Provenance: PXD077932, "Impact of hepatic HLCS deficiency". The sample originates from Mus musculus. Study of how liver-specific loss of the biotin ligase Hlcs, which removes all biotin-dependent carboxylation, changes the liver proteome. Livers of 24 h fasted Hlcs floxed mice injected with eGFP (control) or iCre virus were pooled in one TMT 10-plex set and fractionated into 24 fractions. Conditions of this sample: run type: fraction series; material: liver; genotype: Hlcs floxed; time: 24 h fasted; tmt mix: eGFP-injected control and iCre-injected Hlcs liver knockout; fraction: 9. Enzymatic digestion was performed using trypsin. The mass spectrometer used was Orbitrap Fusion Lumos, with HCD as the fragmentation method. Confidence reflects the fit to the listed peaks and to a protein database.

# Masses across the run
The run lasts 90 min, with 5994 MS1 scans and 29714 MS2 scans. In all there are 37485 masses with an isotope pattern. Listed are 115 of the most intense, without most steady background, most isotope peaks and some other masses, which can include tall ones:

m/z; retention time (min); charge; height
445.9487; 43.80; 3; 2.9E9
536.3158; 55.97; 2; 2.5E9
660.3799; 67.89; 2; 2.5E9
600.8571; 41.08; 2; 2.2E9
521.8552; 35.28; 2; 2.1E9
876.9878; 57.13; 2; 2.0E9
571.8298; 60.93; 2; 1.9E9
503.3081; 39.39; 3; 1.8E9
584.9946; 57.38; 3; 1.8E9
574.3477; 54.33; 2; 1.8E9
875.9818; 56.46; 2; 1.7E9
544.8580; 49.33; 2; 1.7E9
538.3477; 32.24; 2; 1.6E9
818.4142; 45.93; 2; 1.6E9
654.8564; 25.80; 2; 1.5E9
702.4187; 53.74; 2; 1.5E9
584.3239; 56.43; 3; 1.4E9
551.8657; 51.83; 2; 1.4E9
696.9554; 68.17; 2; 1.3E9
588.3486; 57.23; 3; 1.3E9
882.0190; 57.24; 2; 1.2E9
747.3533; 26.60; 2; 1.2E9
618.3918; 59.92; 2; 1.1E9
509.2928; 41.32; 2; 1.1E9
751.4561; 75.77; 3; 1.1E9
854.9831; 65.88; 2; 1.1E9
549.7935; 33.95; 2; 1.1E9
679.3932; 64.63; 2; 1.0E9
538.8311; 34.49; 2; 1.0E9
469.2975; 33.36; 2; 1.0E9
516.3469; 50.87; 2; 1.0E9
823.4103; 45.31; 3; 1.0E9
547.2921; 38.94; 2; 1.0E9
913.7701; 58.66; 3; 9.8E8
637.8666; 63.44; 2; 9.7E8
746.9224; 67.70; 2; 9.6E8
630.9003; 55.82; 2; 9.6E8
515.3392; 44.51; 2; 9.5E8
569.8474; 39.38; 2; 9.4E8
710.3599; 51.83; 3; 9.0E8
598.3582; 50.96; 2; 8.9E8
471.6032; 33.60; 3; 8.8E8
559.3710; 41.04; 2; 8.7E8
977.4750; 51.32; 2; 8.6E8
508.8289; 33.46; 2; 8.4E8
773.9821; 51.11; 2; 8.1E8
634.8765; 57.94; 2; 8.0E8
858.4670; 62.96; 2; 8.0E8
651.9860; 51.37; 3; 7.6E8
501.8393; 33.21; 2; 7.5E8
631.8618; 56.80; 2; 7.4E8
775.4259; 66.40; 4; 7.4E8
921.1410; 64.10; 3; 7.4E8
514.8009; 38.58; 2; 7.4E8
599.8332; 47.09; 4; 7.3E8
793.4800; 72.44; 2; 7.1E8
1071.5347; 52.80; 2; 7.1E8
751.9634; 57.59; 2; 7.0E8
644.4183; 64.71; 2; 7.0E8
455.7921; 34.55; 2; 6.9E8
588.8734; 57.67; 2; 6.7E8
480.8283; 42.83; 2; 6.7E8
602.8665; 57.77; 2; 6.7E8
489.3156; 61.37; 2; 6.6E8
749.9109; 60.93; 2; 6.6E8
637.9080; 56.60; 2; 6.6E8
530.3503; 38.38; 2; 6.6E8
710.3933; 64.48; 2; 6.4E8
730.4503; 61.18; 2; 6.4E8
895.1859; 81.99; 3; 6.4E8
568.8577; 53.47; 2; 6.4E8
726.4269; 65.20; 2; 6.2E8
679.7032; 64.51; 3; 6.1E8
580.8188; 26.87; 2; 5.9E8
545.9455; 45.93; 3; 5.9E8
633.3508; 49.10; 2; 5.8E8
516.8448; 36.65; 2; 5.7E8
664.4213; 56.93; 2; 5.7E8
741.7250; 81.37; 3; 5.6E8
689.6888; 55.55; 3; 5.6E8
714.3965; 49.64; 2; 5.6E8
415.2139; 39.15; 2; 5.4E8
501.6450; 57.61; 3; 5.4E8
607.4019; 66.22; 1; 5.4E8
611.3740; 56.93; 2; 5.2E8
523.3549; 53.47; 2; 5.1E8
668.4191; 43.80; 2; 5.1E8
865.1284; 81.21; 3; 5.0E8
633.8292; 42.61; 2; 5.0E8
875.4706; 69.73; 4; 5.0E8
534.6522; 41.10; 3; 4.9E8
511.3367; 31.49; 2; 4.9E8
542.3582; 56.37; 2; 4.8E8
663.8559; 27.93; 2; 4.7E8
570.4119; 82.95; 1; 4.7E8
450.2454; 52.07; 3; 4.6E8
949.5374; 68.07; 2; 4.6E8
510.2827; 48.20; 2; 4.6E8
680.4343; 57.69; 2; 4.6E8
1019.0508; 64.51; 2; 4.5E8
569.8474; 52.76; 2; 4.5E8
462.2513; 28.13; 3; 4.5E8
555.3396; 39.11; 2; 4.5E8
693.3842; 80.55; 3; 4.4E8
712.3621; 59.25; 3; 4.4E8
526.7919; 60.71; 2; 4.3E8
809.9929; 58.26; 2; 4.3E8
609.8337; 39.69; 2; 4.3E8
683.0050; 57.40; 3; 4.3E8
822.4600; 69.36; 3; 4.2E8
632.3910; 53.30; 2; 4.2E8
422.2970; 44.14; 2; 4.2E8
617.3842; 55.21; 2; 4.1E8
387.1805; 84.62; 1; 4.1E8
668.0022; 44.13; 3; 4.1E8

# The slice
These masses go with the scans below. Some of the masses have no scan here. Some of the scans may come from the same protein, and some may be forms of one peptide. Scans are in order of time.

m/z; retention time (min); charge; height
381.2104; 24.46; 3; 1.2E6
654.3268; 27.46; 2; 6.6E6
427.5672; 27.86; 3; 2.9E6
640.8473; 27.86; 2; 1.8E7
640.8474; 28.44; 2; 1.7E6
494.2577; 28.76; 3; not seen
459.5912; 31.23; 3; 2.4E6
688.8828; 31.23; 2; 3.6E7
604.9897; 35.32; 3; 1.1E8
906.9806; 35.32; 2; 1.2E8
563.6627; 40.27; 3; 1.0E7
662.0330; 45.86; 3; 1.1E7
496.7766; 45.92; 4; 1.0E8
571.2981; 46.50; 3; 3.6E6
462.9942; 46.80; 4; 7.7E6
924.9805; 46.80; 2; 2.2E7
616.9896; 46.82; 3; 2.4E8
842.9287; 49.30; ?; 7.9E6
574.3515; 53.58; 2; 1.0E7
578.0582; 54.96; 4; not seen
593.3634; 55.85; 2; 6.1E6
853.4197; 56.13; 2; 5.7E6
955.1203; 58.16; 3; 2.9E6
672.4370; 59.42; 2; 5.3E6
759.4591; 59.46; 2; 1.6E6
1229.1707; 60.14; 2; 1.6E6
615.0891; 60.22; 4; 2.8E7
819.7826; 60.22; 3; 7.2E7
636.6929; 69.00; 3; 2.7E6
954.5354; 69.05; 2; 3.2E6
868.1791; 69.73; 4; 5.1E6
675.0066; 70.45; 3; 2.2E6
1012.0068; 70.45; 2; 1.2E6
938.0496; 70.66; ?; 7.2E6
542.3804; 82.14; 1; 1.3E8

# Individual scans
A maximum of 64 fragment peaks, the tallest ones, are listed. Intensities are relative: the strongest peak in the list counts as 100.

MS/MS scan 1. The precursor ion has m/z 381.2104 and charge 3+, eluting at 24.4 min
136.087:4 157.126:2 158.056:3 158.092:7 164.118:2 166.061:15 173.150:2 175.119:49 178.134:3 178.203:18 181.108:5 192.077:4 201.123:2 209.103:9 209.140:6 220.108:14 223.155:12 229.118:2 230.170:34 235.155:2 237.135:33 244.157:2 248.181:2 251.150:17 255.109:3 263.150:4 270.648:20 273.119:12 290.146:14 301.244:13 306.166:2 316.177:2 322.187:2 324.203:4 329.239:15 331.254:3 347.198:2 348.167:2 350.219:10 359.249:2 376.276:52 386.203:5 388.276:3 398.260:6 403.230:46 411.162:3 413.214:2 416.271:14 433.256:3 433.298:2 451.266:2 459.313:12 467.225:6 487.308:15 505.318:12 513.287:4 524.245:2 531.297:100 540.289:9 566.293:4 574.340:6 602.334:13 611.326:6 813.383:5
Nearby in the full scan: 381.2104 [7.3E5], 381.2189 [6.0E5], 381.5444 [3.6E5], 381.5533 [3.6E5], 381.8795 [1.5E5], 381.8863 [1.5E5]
Ion assignments: 158.092: y1-NH3; 175.119: y1; 181.108: internal AH-CO; 201.123: internal LD-CO; 209.103: internal AH; 223.155: internal HL-CO; 229.118: internal LD; 230.170: intact tag; 251.150: internal HL; 270.648: y4^2; 273.119: y2-NH3; 290.146: y2; 301.244: a1; 306.166: y5^2; 322.187: internal AHL; 329.239: b1; 386.203: y3-NH3; 388.276: a2; 398.260: b2-H2O; 403.230: y3; 411.162: internal SDAH; 416.271: b2; 513.287: b3-H2O; 531.297: b3; 540.289: y4; 574.340: a4; 602.334: b4; 611.326: y5; 813.383: y7
Best hit: [+229.1629]-VSDAHLDR
Confidence: secure, 99%

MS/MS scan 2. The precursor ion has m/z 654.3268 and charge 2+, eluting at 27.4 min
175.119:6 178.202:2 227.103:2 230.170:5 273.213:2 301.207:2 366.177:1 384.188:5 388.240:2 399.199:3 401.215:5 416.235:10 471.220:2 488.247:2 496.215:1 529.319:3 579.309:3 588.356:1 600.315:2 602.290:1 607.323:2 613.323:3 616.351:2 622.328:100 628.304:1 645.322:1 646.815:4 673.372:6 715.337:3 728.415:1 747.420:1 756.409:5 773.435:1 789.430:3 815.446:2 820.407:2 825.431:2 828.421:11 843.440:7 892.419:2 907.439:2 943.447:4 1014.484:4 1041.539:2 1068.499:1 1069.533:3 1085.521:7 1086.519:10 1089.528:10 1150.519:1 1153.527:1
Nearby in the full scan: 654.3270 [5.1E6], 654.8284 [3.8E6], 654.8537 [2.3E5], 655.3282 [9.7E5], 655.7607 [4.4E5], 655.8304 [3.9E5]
Ion assignments: 175.119: y1; 230.170: intact tag; 273.213: a1; 301.207: b1; 384.188: y3-NH3; 388.240: a2; 401.215: y3; 416.235: b2; 471.220: y4-NH3; 488.247: y4; 529.319: b3; 588.356: a4; 616.351: b4; 622.328: p-CH4SO^2; 628.304: y6-CH4SO; 645.322: p-H2O^2; 673.372: b5; 715.337: y7-CH4SO; 756.409: b6-CH4SO; 820.407: b6; 828.421: y8-CH4SO; 843.440: b7-CH4SO; 892.419: y8; 907.439: b7; 943.447: y9-CH4SO; 1069.533: b9-CH4SO
Best hit: [+229.1629]-ADLSGM[+15.9949]SPER
Confidence: secure, 99%

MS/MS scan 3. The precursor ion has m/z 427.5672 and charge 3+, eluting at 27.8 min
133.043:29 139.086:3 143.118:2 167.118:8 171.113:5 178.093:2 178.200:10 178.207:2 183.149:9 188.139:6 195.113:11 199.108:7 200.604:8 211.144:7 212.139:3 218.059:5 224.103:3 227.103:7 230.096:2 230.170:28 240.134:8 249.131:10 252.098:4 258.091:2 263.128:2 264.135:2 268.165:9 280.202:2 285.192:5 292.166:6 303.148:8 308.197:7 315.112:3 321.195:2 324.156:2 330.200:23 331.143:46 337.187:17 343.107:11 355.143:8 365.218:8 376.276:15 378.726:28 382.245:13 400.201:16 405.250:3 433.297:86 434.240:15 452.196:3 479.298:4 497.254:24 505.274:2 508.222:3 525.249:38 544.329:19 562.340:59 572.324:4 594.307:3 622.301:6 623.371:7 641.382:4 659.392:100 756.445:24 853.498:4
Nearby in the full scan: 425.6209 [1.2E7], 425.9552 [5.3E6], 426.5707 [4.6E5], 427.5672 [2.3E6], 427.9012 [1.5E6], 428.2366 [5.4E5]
Ion assignments: 133.043: imm(C(cam)); 143.118: a2; 167.118: internal PP-CO; 171.113: b2; 195.113: internal PP; 199.108: internal PE-CO; 218.059: internal GC[+57.0215]; 227.103: internal PE; 230.096: internal C[+57.0215]P-CO; 230.170: intact tag; 258.091: internal C[+57.0215]P; 292.166: internal PPP; 303.148: a3; 315.112: internal GC[+57.0215]P; 321.195: y4-H2O^2; 324.156: internal PPE; 330.200: y4^2; 331.143: b3; 355.143: internal C[+57.0215]PP; 376.276: y1; 378.726: y5^2; 433.297: y2; 452.196: internal C[+57.0215]PPP; 497.254: a5; 525.249: b5; 544.329: y3-H2O; 562.340: y3; 594.307: a6; 622.301: b6; 641.382: y4-H2O; 659.392: y4; 756.445: y5; 853.498: y6
Best hit: LGC[+57.0215]PPPPEGK[+229.1629]
Confidence: secure, 99%

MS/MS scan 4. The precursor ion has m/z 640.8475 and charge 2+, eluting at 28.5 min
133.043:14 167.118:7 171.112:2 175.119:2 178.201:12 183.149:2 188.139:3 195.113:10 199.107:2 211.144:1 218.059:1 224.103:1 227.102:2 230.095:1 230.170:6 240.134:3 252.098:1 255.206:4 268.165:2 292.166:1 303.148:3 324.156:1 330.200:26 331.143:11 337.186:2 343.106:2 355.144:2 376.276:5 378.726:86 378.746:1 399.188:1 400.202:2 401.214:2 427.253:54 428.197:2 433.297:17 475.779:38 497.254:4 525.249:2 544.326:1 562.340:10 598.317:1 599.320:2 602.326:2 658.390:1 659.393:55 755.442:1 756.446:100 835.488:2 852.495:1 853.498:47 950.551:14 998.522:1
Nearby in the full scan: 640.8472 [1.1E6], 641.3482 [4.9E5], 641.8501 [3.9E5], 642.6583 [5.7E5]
The same neutral mass as scan 3, at another charge. Recurring here: that scan's b5, y1, y2, y3, y4, y5, y5^2 and y6.
Ion assignments: 133.043: imm(C(cam)); 167.118: internal PP-CO; 171.112: b2; 195.113: internal PP; 199.107: internal PE-CO; 218.059: internal GC[+57.0215]; 227.102: internal PE; 230.170: intact tag; 292.166: internal PPP; 303.148: a3; 324.156: internal PPE; 331.143: b3; 355.144: internal C[+57.0215]PP; 376.276: y1; 378.726: y5^2; 400.202: a4; 427.253: y6^2; 428.197: b4; 433.297: y2; 475.779: y7^2; 497.254: a5; 525.249: b5; 544.326: y3-H2O; 562.340: y3; 659.393: y4; 756.446: y5; 835.488: y6-H2O; 853.498: y6; 950.551: y7
Best hit: LGC[+57.0215]PPPPEGK[+229.1629]
Confidence: secure, 99%

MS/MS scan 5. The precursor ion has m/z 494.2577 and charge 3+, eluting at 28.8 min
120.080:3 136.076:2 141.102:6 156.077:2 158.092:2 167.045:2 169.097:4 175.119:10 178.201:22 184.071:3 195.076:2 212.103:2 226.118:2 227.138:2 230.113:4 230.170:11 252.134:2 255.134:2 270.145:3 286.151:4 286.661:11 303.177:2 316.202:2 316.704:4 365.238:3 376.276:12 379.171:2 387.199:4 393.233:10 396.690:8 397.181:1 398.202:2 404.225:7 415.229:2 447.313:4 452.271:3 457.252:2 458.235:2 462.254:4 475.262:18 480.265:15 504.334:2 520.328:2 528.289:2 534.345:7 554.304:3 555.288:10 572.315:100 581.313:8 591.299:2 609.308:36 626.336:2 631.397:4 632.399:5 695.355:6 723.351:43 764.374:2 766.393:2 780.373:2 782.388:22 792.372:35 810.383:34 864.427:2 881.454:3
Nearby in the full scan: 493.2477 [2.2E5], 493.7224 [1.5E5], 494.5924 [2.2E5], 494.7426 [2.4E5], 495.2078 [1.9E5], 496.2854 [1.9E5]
Ion assignments: 136.076: imm(Y); 141.102: internal PA-CO; 158.092: y1-NH3; 169.097: internal PA; 175.119: y1; 212.103: internal TQ-H2O; 230.113: internal TQ; 230.170: intact tag; 252.134: internal PAT-H2O; 270.145: internal PAT; 286.151: y2-NH3; 286.661: y5^2; 303.177: y2; 365.238: a1; 387.199: y3-NH3; 393.233: b1; 398.202: internal NSVP; 404.225: y3; 452.271: a2; 457.252: y4-H2O; 458.235: y4-NH3; 462.254: b2-H2O; 475.262: y4; 480.265: b2; 554.304: y5-H2O; 555.288: y5-NH3; 572.315: y5; 581.313: a3; 591.299: b3-H2O; 609.308: b3; 695.355: a4; 723.351: b4; 782.388: a5; 792.372: b5-H2O; 810.383: b5
Best hit: [+229.1629]-YSENSVPATQR
Confidence: secure, 99%

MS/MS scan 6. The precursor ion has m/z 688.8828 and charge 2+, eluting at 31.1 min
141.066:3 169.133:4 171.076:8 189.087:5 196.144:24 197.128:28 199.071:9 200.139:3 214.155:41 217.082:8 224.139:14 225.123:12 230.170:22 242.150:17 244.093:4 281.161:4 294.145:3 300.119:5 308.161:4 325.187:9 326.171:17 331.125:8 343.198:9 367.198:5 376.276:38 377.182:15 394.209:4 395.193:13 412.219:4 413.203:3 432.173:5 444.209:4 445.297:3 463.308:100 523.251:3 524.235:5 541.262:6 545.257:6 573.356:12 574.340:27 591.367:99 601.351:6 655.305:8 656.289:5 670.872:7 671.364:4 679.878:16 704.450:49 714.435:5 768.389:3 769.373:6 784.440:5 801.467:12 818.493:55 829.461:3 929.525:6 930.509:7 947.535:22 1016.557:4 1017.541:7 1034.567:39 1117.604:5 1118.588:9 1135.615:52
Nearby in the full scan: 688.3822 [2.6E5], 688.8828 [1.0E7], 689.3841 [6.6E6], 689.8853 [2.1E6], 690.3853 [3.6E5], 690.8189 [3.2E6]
Ion assignments: 171.076: internal TS-H2O; 189.087: internal TS; 199.071: internal SE-H2O; 214.155: a2; 217.082: internal SE; 224.139: b2-H2O; 225.123: b2-NH3; 230.170: intact tag; 242.150: b2; 244.093: internal EN; 325.187: b3-H2O; 326.171: b3-NH3; 331.125: internal SEN; 343.198: b3; 376.276: y1; 412.219: b4-H2O; 413.203: b4-NH3; 432.173: internal TSEN; 444.209: internal SENL; 445.297: y2-H2O; 463.308: y2; 541.262: b5-H2O; 573.356: y3-H2O; 574.340: y3-NH3; 591.367: y3; 655.305: b6-H2O; 656.289: b6-NH3; 679.878: p-H2O^2; 704.450: y4; 768.389: b7-H2O; 769.373: b7-NH3; 801.467: y5-NH3; 818.493: y5; 929.525: y6-H2O; 930.509: y6-NH3; 947.535: y6; 1016.557: y7-H2O; 1017.541: y7-NH3; 1034.567: y7; 1117.604: y8-H2O; 1118.588: y8-NH3; 1135.615: y8
Best hit: QLTSENLQSK[+229.1629]
Confidence: secure, 99%

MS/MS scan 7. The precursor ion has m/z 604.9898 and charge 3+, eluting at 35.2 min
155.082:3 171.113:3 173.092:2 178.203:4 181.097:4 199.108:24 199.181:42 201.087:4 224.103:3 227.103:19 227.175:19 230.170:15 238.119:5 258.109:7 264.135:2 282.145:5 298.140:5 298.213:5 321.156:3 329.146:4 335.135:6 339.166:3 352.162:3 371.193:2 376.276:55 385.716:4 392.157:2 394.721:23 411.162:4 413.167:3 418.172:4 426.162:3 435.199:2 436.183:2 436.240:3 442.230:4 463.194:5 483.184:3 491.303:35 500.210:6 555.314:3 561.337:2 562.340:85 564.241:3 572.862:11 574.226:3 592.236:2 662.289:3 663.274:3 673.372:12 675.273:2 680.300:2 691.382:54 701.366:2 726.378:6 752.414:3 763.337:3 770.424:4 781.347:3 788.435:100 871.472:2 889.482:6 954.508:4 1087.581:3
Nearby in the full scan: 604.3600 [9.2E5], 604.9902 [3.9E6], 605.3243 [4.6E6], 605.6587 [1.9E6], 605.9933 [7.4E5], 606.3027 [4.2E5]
Ion assignments: 155.082: internal GP; 171.113: internal PT-CO; 173.092: internal AE-CO; 181.097: internal PT-H2O; 199.108: internal PT; 199.181: a2; 201.087: internal AE; 227.103: internal PE; 227.175: b2; 230.170: intact tag; 258.109: internal AEG; 298.140: internal PEA; 298.213: b3; 329.146: internal AEGA; 371.193: internal IAEG; 376.276: y1; 385.716: y5-H2O^2; 394.721: y5^2; 413.167: internal PEAD; 436.240: y6-H2O^2; 491.303: y2; 555.314: b6; 562.340: y3; 673.372: y4-H2O; 691.382: y4; 726.378: b8; 770.424: y5-H2O; 788.435: y5; 871.472: y6-H2O; 889.482: y6; 1087.581: y8
Best hit: IIAEGANGPTTPEADK[+229.1629]
Confidence: secure, 99%

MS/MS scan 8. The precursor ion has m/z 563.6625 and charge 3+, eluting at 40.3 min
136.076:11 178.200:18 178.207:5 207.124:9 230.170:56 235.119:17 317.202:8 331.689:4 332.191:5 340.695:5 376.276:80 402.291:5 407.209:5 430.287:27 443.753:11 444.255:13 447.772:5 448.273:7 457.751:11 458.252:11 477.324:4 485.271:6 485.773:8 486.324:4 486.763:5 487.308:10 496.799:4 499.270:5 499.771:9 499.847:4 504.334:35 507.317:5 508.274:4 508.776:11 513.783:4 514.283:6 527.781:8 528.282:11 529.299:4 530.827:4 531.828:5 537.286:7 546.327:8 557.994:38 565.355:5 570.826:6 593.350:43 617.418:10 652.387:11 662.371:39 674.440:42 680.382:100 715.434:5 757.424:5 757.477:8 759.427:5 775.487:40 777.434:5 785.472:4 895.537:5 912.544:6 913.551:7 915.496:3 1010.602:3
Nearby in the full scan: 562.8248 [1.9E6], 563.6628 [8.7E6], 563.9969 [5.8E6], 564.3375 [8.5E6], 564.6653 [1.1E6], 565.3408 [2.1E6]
Ion assignments: 136.076: imm(Y); 207.124: internal PH-CO; 230.170: intact tag; 235.119: internal PH; 317.202: b1; 376.276: y1; 402.291: a2; 430.287: b2; 447.772: y6-H2O^2; 457.751: b6^2; 458.252: b6^2 M+1; 486.324: y2-H2O; 487.308: y2-NH3; 499.270: b7-H2O^2; 504.334: y2; 508.274: b7^2; 527.781: b8-H2O^2; 565.355: a3; 593.350: b3; 617.418: y3; 652.387: a4; 662.371: b4-H2O; 674.440: y4; 680.382: b4; 757.477: y5-H2O; 759.427: b5-H2O; 775.487: y5; 777.434: b5; 912.544: y6; 913.551: y6 M+1
Best hit: [+229.1629]-SIYSPHTGIQK[+229.1629]
Confidence: secure, 99%

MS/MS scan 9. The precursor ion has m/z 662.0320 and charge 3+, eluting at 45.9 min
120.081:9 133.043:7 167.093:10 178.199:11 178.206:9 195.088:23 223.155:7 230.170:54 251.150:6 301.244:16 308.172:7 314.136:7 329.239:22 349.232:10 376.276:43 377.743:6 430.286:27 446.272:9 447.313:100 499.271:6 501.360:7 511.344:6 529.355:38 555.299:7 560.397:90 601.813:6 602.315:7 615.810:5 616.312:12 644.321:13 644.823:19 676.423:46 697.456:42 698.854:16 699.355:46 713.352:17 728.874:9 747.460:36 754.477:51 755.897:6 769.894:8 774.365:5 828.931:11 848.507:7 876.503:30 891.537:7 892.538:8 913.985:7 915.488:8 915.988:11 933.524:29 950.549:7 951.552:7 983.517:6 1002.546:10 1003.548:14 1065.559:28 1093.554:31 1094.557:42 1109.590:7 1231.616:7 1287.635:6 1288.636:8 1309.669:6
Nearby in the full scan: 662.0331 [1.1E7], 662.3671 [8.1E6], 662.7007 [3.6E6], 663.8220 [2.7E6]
Ion assignments: 120.081: imm(F); 133.043: imm(C(cam)); 167.093: internal HG-CO; 195.088: internal HG; 223.155: internal HL-CO; 230.170: intact tag; 251.150: internal HL; 301.244: a1; 308.172: internal GHL; 329.239: b1; 349.232: y4^2; 376.276: y1; 377.743: y5^2; 430.286: b2; 446.272: y6^2; 447.313: y2; 501.360: a3; 511.344: b3-H2O; 529.355: b3; 560.397: y3; 615.810: b9^2; 644.321: b10^2; 644.823: b10^2 M+1; 676.423: b4; 697.456: y4; 747.460: b5; 754.477: y5; 848.507: a6; 876.503: b6; 891.537: y6; 933.524: b7; 1065.559: a8; 1093.554: b8; 1094.557: b8 M+1; 1287.635: b10; 1288.636: b10 M+1
Best hit: [+229.1629]-VTVFAEGC[+57.0215]HGHLAK[+229.1629]
Confidence: secure, 99%

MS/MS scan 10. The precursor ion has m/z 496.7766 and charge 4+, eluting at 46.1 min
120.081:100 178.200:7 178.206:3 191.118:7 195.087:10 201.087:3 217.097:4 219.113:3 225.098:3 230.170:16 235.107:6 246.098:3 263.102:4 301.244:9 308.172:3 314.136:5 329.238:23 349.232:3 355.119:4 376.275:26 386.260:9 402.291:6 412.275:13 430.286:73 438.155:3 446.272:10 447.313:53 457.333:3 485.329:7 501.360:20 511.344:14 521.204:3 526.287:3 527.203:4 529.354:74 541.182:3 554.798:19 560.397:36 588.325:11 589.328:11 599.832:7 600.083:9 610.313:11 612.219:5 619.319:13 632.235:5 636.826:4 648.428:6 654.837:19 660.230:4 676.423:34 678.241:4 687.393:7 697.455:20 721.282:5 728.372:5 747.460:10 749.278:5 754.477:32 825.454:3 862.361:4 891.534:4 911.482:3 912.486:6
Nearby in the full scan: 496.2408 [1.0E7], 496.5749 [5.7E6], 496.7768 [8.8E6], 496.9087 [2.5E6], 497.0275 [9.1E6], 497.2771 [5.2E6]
Same neutral mass as scan 9, in a different charge state and at about the same time. Shared peaks include that scan's y1, y2, y3, y4, y4^2, y5, y6 and y6^2.
Ion assignments: 120.081: imm(F); 191.118: internal FA-CO; 195.087: internal HG; 201.087: internal AE; 219.113: internal FA; 230.170: intact tag; 301.244: a1; 308.172: internal GHL; 329.238: b1; 349.232: y4^2; 355.119: internal GC[+57.0215]H; 376.275: y1; 402.291: a2; 412.275: b2-H2O; 430.286: b2; 446.272: y6^2; 447.313: y2; 501.360: a3; 511.344: b3-H2O; 526.287: y7^2; 529.354: b3; 554.798: y8^2; 560.397: y3; 610.313: y9-H2O^2; 619.319: y9^2; 648.428: a4; 654.837: y10^2; 676.423: b4; 697.455: y4; 728.372: y11^2; 747.460: b5; 754.477: y5; 891.534: y6
Best hit: [+229.1629]-VTVFAEGC[+57.0215]HGHLAK[+229.1629]
Confidence: secure, 99%

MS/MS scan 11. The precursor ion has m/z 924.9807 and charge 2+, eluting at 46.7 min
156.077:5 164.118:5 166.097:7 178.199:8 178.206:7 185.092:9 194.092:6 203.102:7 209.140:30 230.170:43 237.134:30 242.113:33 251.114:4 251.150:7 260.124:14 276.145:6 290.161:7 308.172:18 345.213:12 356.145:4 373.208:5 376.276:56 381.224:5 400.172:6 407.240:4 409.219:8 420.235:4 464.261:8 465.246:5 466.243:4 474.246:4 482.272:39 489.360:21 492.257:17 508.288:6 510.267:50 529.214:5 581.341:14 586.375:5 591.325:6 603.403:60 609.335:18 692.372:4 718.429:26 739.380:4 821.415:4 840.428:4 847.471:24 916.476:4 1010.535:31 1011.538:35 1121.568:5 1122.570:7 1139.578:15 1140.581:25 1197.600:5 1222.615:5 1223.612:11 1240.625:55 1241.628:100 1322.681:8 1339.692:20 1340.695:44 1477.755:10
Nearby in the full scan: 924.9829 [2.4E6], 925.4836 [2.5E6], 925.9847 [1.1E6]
Ion assignments: 185.092: b2-H2O; 203.102: b2; 209.140: internal HV-CO; 230.170: intact tag; 237.134: internal HV; 242.113: b3-H2O; 251.150: internal LH; 260.124: b3; 308.172: internal GLH; 345.213: a4; 373.208: b4; 376.276: y1; 407.240: internal GLHV; 409.219: internal TGLH; 482.272: a5; 489.360: y2; 492.257: b5-H2O; 510.267: b5; 581.341: a6; 586.375: y3-NH3; 591.325: b6-H2O; 603.403: y3; 609.335: b6; 692.372: b7-H2O; 718.429: y4; 821.415: b8-H2O; 847.471: y5; 1010.535: y6; 1011.538: y6 M+1; 1121.568: y7-H2O; 1122.570: y7-H2O M+1; 1139.578: y7; 1222.615: y8-H2O; 1240.625: y8; 1339.692: y9
Best hit: TTGLHVTEYEDNLK[+229.1629]
Confidence: secure, 99%

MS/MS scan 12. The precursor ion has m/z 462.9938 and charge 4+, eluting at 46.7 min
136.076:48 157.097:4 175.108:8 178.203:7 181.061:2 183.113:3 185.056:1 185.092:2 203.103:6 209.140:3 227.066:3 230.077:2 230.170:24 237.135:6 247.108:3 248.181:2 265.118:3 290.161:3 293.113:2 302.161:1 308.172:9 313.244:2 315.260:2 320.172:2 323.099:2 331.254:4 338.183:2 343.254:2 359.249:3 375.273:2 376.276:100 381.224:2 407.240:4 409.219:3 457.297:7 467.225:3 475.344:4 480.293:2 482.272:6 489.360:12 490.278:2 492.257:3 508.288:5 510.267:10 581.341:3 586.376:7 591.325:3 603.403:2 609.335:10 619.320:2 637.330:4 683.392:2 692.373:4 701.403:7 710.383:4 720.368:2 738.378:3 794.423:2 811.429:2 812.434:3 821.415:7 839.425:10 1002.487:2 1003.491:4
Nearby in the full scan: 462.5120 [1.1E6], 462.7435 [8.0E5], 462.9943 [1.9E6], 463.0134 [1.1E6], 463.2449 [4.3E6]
The same neutral mass as scan 11, in a different charge state and at about the same time. The peaks in common include that scan's b2, b5, b6, y1, y2 and y3.
Ion assignments: 136.076: imm(Y); 175.108: a2; 185.092: b2-H2O; 203.103: b2; 209.140: internal HV-CO; 230.077: internal DN; 230.170: intact tag; 237.135: internal HV; 265.118: internal EY-CO; 293.113: internal EY; 308.172: internal GLH; 320.172: internal HVT-H2O; 338.183: internal HVT; 359.249: y1-NH3; 376.276: y1; 407.240: internal GLHV; 409.219: internal TGLH; 467.225: internal HVTE; 482.272: a5; 489.360: y2; 492.257: b5-H2O; 510.267: b5; 581.341: a6; 586.376: y3-NH3; 591.325: b6-H2O; 603.403: y3; 609.335: b6; 692.373: b7-H2O; 701.403: y4-NH3; 710.383: b7; 811.429: a8; 821.415: b8-H2O; 839.425: b8; 1002.487: b9
Best hit: TTGLHVTEYEDNLK[+229.1629]
Confidence: secure, 99%

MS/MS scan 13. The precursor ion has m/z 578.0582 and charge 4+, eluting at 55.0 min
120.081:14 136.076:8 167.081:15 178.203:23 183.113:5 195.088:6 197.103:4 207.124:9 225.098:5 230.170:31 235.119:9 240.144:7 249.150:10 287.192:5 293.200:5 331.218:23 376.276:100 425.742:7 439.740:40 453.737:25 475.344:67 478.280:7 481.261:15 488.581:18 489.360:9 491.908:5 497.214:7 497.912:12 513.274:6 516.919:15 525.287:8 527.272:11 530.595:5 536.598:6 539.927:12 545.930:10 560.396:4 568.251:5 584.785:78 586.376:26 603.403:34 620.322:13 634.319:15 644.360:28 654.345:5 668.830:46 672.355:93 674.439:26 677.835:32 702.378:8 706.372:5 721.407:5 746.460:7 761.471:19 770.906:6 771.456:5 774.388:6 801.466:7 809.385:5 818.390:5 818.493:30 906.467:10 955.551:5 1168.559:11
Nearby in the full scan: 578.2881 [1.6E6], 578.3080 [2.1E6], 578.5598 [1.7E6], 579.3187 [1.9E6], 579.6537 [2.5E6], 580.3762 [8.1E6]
Ion assignments: 120.081: imm(F); 136.076: imm(Y); 195.088: internal HG; 197.103: internal SH-CO; 225.098: internal SH; 230.170: intact tag; 331.218: b1; 376.276: y1; 453.737: b5^2; 475.344: y2; 478.280: y7^2; 497.912: b10^3; 516.919: b11^3; 527.272: b6^2; 545.930: b12^3; 584.785: b7^2; 586.376: y3-NH3; 603.403: y3; 634.319: b8^2; 668.830: b9-H2O^2; 674.439: y4; 677.835: b9^2; 702.378: y11^2; 761.471: y5; 770.906: y12^2; 801.466: y6-NH3; 809.385: b12-H2O^2; 818.390: b12^2; 818.493: y6; 906.467: b5; 955.551: y7; 1168.559: b7
Best hit: [+229.1629]-TYFQHFDVSHGSAQVK[+229.1629]
Confidence: favoured, 75%
Lower-ranked matches: something unlisted - outside chance, 25%

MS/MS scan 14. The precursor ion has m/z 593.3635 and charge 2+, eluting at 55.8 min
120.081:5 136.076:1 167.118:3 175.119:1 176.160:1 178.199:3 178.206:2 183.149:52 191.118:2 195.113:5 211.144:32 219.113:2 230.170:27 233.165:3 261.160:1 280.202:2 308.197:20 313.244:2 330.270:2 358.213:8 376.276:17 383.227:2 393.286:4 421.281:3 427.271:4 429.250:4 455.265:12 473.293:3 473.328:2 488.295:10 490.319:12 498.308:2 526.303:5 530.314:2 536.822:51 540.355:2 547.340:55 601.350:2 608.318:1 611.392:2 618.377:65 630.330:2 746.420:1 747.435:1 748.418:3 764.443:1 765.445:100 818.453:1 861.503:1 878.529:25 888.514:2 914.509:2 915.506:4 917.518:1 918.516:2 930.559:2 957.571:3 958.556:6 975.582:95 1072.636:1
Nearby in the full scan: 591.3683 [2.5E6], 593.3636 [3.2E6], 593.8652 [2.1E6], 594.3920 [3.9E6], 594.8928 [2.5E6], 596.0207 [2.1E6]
Ion assignments: 120.081: imm(F); 167.118: internal PP-CO; 183.149: a2; 191.118: internal FA-CO; 195.113: internal PP; 211.144: b2; 219.113: internal FA; 230.170: intact tag; 233.165: internal IF-CO; 261.160: internal IF; 280.202: a3; 308.197: b3; 358.213: internal PIF; 376.276: y1; 383.227: y5^2; 393.286: a4; 421.281: b4; 429.250: internal PIFA; 455.265: internal PPIF; 473.293: y2-NH3; 488.295: y7^2; 490.319: y2; 526.303: internal PPIFA; 530.314: y3-NH3; 536.822: y8^2; 547.340: y3; 601.350: y4-NH3; 618.377: y4; 748.418: y5-NH3; 765.445: y5; 861.503: y6-NH3; 878.529: y6; 958.556: y7-NH3; 975.582: y7; 1072.636: y8
Best hit: LPPIFAGNK[+229.1629]
Confidence: secure, 99%

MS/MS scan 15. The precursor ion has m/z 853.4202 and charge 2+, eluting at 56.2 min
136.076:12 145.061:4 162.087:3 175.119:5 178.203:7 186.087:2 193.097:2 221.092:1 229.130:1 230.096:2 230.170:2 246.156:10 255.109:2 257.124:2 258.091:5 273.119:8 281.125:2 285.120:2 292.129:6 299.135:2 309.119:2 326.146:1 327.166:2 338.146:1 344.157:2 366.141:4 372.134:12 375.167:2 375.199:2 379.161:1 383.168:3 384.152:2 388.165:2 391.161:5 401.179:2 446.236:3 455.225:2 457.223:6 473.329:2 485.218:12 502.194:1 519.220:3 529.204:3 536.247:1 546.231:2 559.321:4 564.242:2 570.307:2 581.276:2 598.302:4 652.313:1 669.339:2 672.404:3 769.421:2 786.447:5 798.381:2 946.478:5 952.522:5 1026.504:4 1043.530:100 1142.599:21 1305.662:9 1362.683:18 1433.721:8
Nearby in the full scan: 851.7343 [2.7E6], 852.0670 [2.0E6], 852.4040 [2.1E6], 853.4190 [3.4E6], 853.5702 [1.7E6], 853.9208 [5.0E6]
Ion assignments: 136.076: imm(Y); 145.061: b2; 175.119: y1; 186.087: internal GQ; 193.097: internal GY-CO; 221.092: internal GY; 229.130: y2-NH3; 230.096: internal PC[+57.0215]-CO; 246.156: y2; 255.109: b3-H2O; 257.124: internal GQA; 258.091: internal PC[+57.0215]; 273.119: b3; 292.129: internal AGY; 326.146: b4-H2O; 344.157: b4; 372.134: internal PC[+57.0215]N; 375.199: y3; 383.168: b5-H2O; 384.152: b5-NH3; 388.165: internal C[+57.0215]NI; 401.179: b5; 446.236: y4; 485.218: internal PC[+57.0215]NI; 536.247: a6; 546.231: b6-H2O; 559.321: y5; 564.242: b6; 598.302: internal PC[+57.0215]NIL; 669.339: internal PC[+57.0215]NILA; 672.404: y6; 769.421: y7-NH3; 786.447: y7; 946.478: y8; 1026.504: y9-NH3; 1043.530: y9; 1142.599: y10; 1305.662: y11; 1362.683: y12; 1433.721: y13
Best hit: SGQAGYVPC[+57.0215]NILAEAR
Confidence: secure, 99%

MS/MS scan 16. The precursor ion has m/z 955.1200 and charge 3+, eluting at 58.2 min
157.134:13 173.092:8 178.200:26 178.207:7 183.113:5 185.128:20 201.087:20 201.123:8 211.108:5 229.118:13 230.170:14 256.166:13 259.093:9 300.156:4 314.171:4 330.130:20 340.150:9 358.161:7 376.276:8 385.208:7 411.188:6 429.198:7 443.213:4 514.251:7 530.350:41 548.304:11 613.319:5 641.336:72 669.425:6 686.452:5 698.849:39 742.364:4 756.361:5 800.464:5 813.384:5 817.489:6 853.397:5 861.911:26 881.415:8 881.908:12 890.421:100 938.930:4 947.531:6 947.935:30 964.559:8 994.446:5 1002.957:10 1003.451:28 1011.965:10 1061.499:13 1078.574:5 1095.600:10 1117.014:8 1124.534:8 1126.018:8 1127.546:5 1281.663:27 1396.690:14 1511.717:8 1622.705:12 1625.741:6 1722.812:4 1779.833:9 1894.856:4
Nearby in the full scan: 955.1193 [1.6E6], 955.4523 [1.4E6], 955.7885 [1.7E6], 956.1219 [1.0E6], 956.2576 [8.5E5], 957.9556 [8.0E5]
Ion assignments: 157.134: a2; 173.092: internal AE-CO; 185.128: b2; 201.087: internal AE; 201.123: internal EV-CO; 211.108: internal EV-H2O; 229.118: internal EV; 230.170: intact tag; 256.166: b3; 259.093: internal EE; 314.171: internal LAE; 330.130: internal AEE; 340.150: internal EEV-H2O; 358.161: internal EEV; 376.276: y1; 385.208: b4; 429.198: internal AEEV; 443.213: internal LAEE; 514.251: b5; 530.350: y3; 548.304: y7^2; 613.319: b6; 641.336: y9^2; 669.425: y4-NH3; 686.452: y4; 698.849: y10^2; 742.364: b7; 756.361: y11^2; 800.464: y5-NH3; 813.384: y12^2; 817.489: y5; 853.397: y13-NH3^2; 861.911: y13^2; 881.415: y14-H2O^2; 881.908: y14-NH3^2; 890.421: y14^2; 938.930: y15-H2O^2; 947.531: y6-NH3; 947.935: y15^2; 964.559: y6; 1002.957: y16-H2O^2; 1003.451: y16-NH3^2; 1011.965: y16^2; 1061.499: y17^2; 1078.574: y7-NH3; 1095.600: y7; 1117.014: y18-H2O^2; 1126.018: y18^2; 1281.663: y9; 1396.690: y10; 1511.717: y11; 1722.812: y13; 1779.833: y14; 1894.856: y15
Best hit: ALAEEVEVQDGPNDDGEMFMRPGK[+229.1629]
Confidence: secure, 99%

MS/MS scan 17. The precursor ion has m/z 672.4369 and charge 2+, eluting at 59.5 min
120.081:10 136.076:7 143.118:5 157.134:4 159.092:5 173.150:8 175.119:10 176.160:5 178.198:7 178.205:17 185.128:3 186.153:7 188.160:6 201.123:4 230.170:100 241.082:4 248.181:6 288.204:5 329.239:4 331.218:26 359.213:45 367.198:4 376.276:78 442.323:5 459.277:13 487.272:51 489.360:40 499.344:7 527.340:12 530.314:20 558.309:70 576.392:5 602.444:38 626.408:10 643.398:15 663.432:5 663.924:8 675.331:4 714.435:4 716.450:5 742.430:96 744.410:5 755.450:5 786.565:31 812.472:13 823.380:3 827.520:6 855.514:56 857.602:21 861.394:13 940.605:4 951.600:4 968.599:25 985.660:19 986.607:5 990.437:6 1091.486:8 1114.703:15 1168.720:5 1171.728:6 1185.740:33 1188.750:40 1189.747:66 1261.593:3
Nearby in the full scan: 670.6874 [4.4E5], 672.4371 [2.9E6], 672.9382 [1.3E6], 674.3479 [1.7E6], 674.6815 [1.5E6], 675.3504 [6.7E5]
Ion assignments: 157.134: internal AI-CO; 185.128: internal AI; 230.170: intact tag; 331.218: a1; 359.213: b1; 376.276: y1; 459.277: a2; 487.272: b2; 489.360: y2; 530.314: a3; 558.309: b3; 602.444: y3; 663.432: p-H2O^2; 663.924: p-NH3^2; 714.435: a5; 742.430: b5; 786.565: y5; 827.520: a6; 855.514: b6; 857.602: y6; 940.605: a7; 968.599: b7; 985.660: y7
Best hit: [+229.1629]-EQAIALLK[+229.1629]
Confidence: secure, 99%

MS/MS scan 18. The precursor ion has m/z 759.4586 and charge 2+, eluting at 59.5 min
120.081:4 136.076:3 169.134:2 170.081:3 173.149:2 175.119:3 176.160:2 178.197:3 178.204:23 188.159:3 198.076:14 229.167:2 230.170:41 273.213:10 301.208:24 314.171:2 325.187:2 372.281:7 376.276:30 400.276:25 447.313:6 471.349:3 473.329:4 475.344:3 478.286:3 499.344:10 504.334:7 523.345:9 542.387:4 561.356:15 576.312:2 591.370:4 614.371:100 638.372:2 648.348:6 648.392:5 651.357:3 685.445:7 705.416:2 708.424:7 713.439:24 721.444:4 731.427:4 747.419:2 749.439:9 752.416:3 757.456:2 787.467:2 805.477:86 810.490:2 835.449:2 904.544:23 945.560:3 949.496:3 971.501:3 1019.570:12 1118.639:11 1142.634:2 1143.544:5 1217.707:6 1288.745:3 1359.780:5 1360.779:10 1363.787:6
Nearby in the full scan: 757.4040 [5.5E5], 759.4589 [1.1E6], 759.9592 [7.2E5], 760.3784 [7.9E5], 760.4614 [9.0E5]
Ion assignments: 120.081: imm(F); 230.170: intact tag; 273.213: a1; 301.208: b1; 314.171: internal VVD; 372.281: a2; 376.276: y1; 400.276: b2; 447.313: y2; 471.349: a3; 499.344: b3; 504.334: y3; 561.356: y4; 614.371: b4; 685.445: a5; 708.424: y5; 713.439: b5; 805.477: y6; 810.490: b6; 904.544: y7; 1019.570: y8; 1118.639: y9; 1142.634: b10; 1217.707: y10
Best hit: [+229.1629]-AVVDVPFGGAK[+229.1629]
Confidence: secure, 99%

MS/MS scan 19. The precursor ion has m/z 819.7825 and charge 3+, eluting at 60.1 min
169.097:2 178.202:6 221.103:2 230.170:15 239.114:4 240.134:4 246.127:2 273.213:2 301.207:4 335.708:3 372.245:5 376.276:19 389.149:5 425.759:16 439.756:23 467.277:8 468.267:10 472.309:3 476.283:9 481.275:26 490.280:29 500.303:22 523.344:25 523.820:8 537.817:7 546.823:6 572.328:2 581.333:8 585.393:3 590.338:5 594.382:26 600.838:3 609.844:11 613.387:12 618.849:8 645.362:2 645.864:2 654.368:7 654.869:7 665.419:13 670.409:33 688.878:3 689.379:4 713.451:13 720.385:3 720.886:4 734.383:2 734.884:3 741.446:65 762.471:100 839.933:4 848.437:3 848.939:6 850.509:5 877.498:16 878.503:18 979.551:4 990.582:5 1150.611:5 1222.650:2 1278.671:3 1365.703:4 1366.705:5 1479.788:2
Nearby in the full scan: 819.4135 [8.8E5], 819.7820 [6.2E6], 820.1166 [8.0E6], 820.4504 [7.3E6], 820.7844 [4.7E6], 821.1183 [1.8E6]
Ion assignments: 169.097: internal PA; 221.103: internal HT-H2O; 230.170: intact tag; 239.114: internal HT; 240.134: internal PAA; 273.213: a1; 301.207: b1; 372.245: b2; 376.276: y1; 389.149: internal C[+57.0215]LD; 439.756: b7^2; 472.309: a3; 481.275: b8-H2O^2; 490.280: b8^2; 500.303: b3; 523.344: y2; 537.817: b9-H2O^2; 546.823: b9^2; 581.333: b10-H2O^2; 585.393: a4; 590.338: b10^2; 594.382: y3; 609.844: b11-H2O^2; 613.387: b4; 618.849: b11^2; 645.362: b12-H2O^2; 645.864: b12-H2O^2 M+1; 654.368: b12^2; 654.869: b12^2 M+1; 665.419: y4; 670.409: b5; 713.451: a6; 734.383: b13^2; 734.884: b13^2 M+1; 741.446: b6; 762.471: y5; 848.437: b15^2; 848.939: b15^2 M+1; 850.509: a7; 877.498: y6; 878.503: b7; 979.551: b8; 990.582: y7; 1150.611: y8; 1278.671: y10; 1365.703: y11; 1366.705: y11 M+1
Best hit: [+229.1629]-AAQIGAHTLSGAC[+57.0215]LDPAAFK[+229.1629]
Confidence: secure, 99%

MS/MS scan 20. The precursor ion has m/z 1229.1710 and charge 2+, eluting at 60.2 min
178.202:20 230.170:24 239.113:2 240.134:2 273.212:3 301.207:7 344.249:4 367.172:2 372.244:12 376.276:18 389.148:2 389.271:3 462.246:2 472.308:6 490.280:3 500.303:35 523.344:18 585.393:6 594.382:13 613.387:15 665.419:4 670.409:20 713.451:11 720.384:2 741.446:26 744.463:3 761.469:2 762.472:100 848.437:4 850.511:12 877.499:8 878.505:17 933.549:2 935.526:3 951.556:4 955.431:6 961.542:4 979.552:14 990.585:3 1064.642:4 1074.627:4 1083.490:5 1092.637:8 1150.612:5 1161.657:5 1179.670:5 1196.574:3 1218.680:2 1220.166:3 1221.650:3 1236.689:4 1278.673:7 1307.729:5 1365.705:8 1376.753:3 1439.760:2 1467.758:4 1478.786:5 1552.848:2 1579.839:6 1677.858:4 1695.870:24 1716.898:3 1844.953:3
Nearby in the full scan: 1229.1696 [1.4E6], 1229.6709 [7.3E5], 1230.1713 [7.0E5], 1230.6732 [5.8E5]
Same neutral mass as scan 19, in a different charge state and at about the same time. Recurring here: scan 19's y3, y4, y5, y6, y7, y8, y10 and y11.
Ion assignments: 230.170: intact tag; 239.113: internal HT; 240.134: internal PAA; 273.212: a1; 301.207: b1; 344.249: a2; 367.172: internal GAHT; 372.244: b2; 376.276: y1; 389.148: internal C[+57.0215]LD; 472.308: a3; 500.303: b3; 523.344: y2; 585.393: a4; 594.382: y3; 613.387: b4; 665.419: y4; 670.409: b5; 713.451: a6; 741.446: b6; 762.472: y5; 848.437: b15^2; 850.511: a7; 877.499: y6; 878.505: b7; 951.556: a8; 961.542: b8-H2O; 979.552: b8; 990.585: y7; 1064.642: a9; 1074.627: b9-H2O; 1092.637: b9; 1150.612: y8; 1161.657: b10-H2O; 1179.670: b10; 1218.680: b11-H2O; 1220.166: p-H2O^2; 1221.650: y9; 1236.689: b11; 1278.673: y10; 1307.729: b12; 1365.705: y11; 1439.760: a13; 1467.758: b13; 1478.786: y12; 1579.839: y13; 1677.858: b15-H2O; 1695.870: b15; 1716.898: y14; 1844.953: y16
Best hit: [+229.1629]-AAQIGAHTLSGAC[+57.0215]LDPAAFK[+229.1629]
Confidence: secure, 99%

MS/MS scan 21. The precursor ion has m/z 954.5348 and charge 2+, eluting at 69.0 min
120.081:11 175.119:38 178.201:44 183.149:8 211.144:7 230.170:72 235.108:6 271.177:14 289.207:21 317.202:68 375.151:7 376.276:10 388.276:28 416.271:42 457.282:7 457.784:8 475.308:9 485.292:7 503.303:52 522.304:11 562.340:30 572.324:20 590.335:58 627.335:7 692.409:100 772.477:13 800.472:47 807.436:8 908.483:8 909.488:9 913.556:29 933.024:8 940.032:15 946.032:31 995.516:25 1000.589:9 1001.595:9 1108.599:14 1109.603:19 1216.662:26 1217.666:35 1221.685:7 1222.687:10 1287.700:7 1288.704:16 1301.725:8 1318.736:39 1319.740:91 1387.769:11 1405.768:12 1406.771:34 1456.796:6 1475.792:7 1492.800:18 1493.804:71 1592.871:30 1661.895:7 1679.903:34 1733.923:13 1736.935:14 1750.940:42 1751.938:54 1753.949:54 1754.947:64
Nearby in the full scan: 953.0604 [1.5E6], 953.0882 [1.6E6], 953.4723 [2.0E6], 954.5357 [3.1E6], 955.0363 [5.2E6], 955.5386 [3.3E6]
Ion assignments: 120.081: imm(F); 175.119: y1; 183.149: internal PL-CO; 211.144: internal PL; 230.170: intact tag; 235.108: internal SF; 271.177: y2-NH3; 289.207: a1; 317.202: b1; 375.151: internal STDA; 388.276: a2; 416.271: b2; 475.308: a3; 485.292: b3-H2O; 503.303: b3; 522.304: y4; 562.340: a4; 572.324: b4-H2O; 590.335: b4; 627.335: internal PLLSTD; 692.409: y6; 772.477: a6; 800.472: b6; 807.436: y7; 908.483: y8; 909.488: y8 M+1; 913.556: b7; 995.516: y9; 1000.589: b8; 1001.595: b8 M+1; 1108.599: y10; 1216.662: b10; 1217.666: b10 M+1; 1221.685: y11; 1222.687: y11 M+1; 1287.700: b11; 1318.736: y12; 1387.769: y13-H2O; 1405.768: y13; 1492.800: y14
Best hit: [+229.1629]-SVSSPLLSTDAVSFLR
Confidence: secure, 99%

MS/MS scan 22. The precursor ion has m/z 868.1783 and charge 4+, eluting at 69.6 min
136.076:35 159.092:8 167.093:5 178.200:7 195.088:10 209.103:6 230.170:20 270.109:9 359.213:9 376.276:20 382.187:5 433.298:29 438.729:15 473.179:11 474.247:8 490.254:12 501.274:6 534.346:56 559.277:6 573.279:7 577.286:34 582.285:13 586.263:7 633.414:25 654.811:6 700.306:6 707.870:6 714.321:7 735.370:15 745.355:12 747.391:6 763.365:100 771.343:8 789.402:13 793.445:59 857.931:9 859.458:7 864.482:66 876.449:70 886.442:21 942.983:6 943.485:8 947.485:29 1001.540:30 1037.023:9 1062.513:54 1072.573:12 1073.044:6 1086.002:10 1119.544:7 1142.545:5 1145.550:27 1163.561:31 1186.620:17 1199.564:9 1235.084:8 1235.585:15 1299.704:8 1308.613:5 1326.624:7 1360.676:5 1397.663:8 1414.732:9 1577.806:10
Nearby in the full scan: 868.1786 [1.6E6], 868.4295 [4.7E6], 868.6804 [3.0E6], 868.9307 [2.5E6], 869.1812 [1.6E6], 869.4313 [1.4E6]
Ion assignments: 136.076: imm(Y); 159.092: imm(W); 167.093: internal GH-CO; 195.088: internal GH; 209.103: internal AH; 230.170: intact tag; 359.213: b1; 376.276: y1; 433.298: y2; 473.179: internal GHYD; 490.254: b2; 501.274: y7^2; 534.346: y3; 559.277: b3-H2O; 577.286: b3; 633.414: y4; 707.870: y11^2; 735.370: a4; 745.355: b4-H2O; 763.365: b4; 789.402: y12^2; 793.445: y5; 857.931: y13^2; 864.482: y6; 876.449: b5; 886.442: y14^2; 942.983: y15^2; 943.485: y15^2 M+1; 947.485: b6; 1001.540: y7; 1037.023: y17^2; 1062.513: b7; 1072.573: y8; 1086.002: b17^2; 1142.545: b18^2; 1145.550: b8-H2O; 1163.561: b8; 1186.620: y9; 1199.564: b19^2; 1235.084: b20^2; 1235.585: b20^2 M+1; 1299.704: y10; 1308.613: b9-H2O; 1326.624: b9; 1397.663: b10; 1414.732: y11; 1577.806: y12
Best hit: [+229.1629]-EMSWIADTYASTIGHYDINAHAC[+57.0215]VTGK[+229.1629]
Confidence: secure, 99%

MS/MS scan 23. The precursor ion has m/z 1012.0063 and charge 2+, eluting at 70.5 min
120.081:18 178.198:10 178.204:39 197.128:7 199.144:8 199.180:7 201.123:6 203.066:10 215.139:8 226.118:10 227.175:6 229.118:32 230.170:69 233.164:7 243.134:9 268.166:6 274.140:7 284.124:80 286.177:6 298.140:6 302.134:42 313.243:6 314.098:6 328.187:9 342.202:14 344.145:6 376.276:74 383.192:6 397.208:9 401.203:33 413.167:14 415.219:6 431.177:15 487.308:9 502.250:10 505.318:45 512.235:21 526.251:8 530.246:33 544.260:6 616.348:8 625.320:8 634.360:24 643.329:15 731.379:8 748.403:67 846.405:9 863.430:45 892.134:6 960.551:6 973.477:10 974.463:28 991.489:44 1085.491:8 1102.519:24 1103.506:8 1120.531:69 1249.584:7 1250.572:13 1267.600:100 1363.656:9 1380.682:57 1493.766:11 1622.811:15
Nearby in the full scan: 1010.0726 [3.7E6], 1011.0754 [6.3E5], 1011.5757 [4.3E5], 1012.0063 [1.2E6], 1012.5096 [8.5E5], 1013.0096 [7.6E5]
Ion assignments: 120.081: imm(F); 199.144: internal VV; 199.180: internal IL-CO; 201.123: internal VE-CO; 203.066: b2; 215.139: internal EI-CO; 227.175: internal IL; 229.118: internal VE; 230.170: intact tag; 243.134: internal EI; 268.166: internal SVV-H2O; 274.140: a3; 284.124: b3-H2O; 286.177: internal SVV; 302.134: b3; 328.187: internal VVE; 342.202: internal VEI; 376.276: y1; 383.192: b4-H2O; 401.203: b4; 415.219: internal SVVE; 487.308: y2-H2O; 502.250: a5; 505.318: y2; 512.235: b5-H2O; 530.246: b5; 616.348: y3-H2O; 625.320: b6-H2O; 634.360: y3; 643.329: b6; 731.379: y4-NH3; 748.403: y4; 846.405: y5-NH3; 863.430: y5; 973.477: y6-H2O; 974.463: y6-NH3; 991.489: y6; 1102.519: y7-H2O; 1103.506: y7-NH3; 1120.531: y7; 1249.584: y8-H2O; 1250.572: y8-NH3; 1267.600: y8; 1363.656: y9-NH3; 1380.682: y9; 1493.766: y10; 1622.811: y11
Best hit: DSVVEILFEQDNEEK[+229.1629]
Confidence: secure, 99%

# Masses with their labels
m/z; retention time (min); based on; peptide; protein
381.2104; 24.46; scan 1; [+229.1629]-VSDAHLDR; Hrg
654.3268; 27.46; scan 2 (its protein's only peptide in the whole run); [+229.1629]-ADLSGM[+15.9949]SPER; Serpinb9 (rests on one peptide)
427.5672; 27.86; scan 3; LGC[+57.0215]PPPPEGK[+229.1629]; Hrg
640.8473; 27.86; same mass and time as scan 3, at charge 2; LGC[+57.0215]PPPPEGK[+229.1629]; Hrg
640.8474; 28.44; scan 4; LGC[+57.0215]PPPPEGK[+229.1629]; Hrg
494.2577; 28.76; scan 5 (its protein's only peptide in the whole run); [+229.1629]-YSENSVPATQR; Smim26 (rests on one peptide)
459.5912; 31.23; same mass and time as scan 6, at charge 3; QLTSENLQSK[+229.1629]; Etfdh
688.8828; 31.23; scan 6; QLTSENLQSK[+229.1629]; Etfdh
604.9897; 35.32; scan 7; IIAEGANGPTTPEADK[+229.1629]; Glud1
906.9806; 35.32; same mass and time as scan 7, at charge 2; IIAEGANGPTTPEADK[+229.1629]; Glud1
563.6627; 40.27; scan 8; [+229.1629]-SIYSPHTGIQK[+229.1629]; Cpq
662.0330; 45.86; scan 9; [+229.1629]-VTVFAEGC[+57.0215]HGHLAK[+229.1629]; Etfdh
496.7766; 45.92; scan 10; [+229.1629]-VTVFAEGC[+57.0215]HGHLAK[+229.1629]; Etfdh
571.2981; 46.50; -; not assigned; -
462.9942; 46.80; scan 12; TTGLHVTEYEDNLK[+229.1629]; Etfdh
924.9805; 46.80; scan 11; TTGLHVTEYEDNLK[+229.1629]; Etfdh
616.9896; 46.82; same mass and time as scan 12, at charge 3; TTGLHVTEYEDNLK[+229.1629]; Etfdh
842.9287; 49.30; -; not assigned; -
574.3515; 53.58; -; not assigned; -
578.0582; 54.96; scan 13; [+229.1629]-TYFQHFDVSHGSAQVK[+229.1629] (uncertain); -
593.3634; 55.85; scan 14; LPPIFAGNK[+229.1629]; Eps8l2
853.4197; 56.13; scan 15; SGQAGYVPC[+57.0215]NILAEAR; Eps8l2
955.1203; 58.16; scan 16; ALAEEVEVQDGPNDDGEMFMRPGK[+229.1629]; Cyc1
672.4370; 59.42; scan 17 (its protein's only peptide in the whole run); [+229.1629]-EQAIALLK[+229.1629]; Tns1 (rests on one peptide)
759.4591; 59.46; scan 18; [+229.1629]-AVVDVPFGGAK[+229.1629]; Glud1
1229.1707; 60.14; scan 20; [+229.1629]-AAQIGAHTLSGAC[+57.0215]LDPAAFK[+229.1629]; Etfdh
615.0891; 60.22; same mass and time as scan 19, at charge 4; [+229.1629]-AAQIGAHTLSGAC[+57.0215]LDPAAFK[+229.1629]; Etfdh
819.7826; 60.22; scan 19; [+229.1629]-AAQIGAHTLSGAC[+57.0215]LDPAAFK[+229.1629]; Etfdh
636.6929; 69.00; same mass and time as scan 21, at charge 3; [+229.1629]-SVSSPLLSTDAVSFLR; Eps8l2
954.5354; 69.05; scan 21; [+229.1629]-SVSSPLLSTDAVSFLR; Eps8l2
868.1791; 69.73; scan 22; [+229.1629]-EMSWIADTYASTIGHYDINAHAC[+57.0215]VTGK[+229.1629]; Glud1
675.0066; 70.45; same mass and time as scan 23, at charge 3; DSVVEILFEQDNEEK[+229.1629]; Actr10
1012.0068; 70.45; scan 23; DSVVEILFEQDNEEK[+229.1629]; Actr10
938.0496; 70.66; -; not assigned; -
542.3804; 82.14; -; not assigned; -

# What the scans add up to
- Scans 1, 3 and 4: 2 peptides of Histidine-rich glycoprotein (Hrg, Q9ESB3). These scans cover residues 53-60 and 286-295 of its 525 residues.
- Scans 6, 9, 10, 11, 12, 19 and 20: 4 peptides of Electron transfer flavoprotein-ubiquinone oxidoreductase, mitochondrial (Etfdh, Q921G7). These scans cover residues 105-124, 240-253 and 416-439 of its 616 residues.
- Scans 7, 18 and 22: 3 peptides of Glutamate dehydrogenase 1, mitochondrial (Glud1, P26443). These scans cover residues 173-183, 232-258 and 400-415 of its 558 residues.
- Scans 14, 15 and 21: 3 peptides of Epidermal growth factor receptor kinase substrate 8-like protein 2 (Eps8l2, Q99K30). These scans cover residues 369-384, 538-553 and 578-586 of its 729 residues.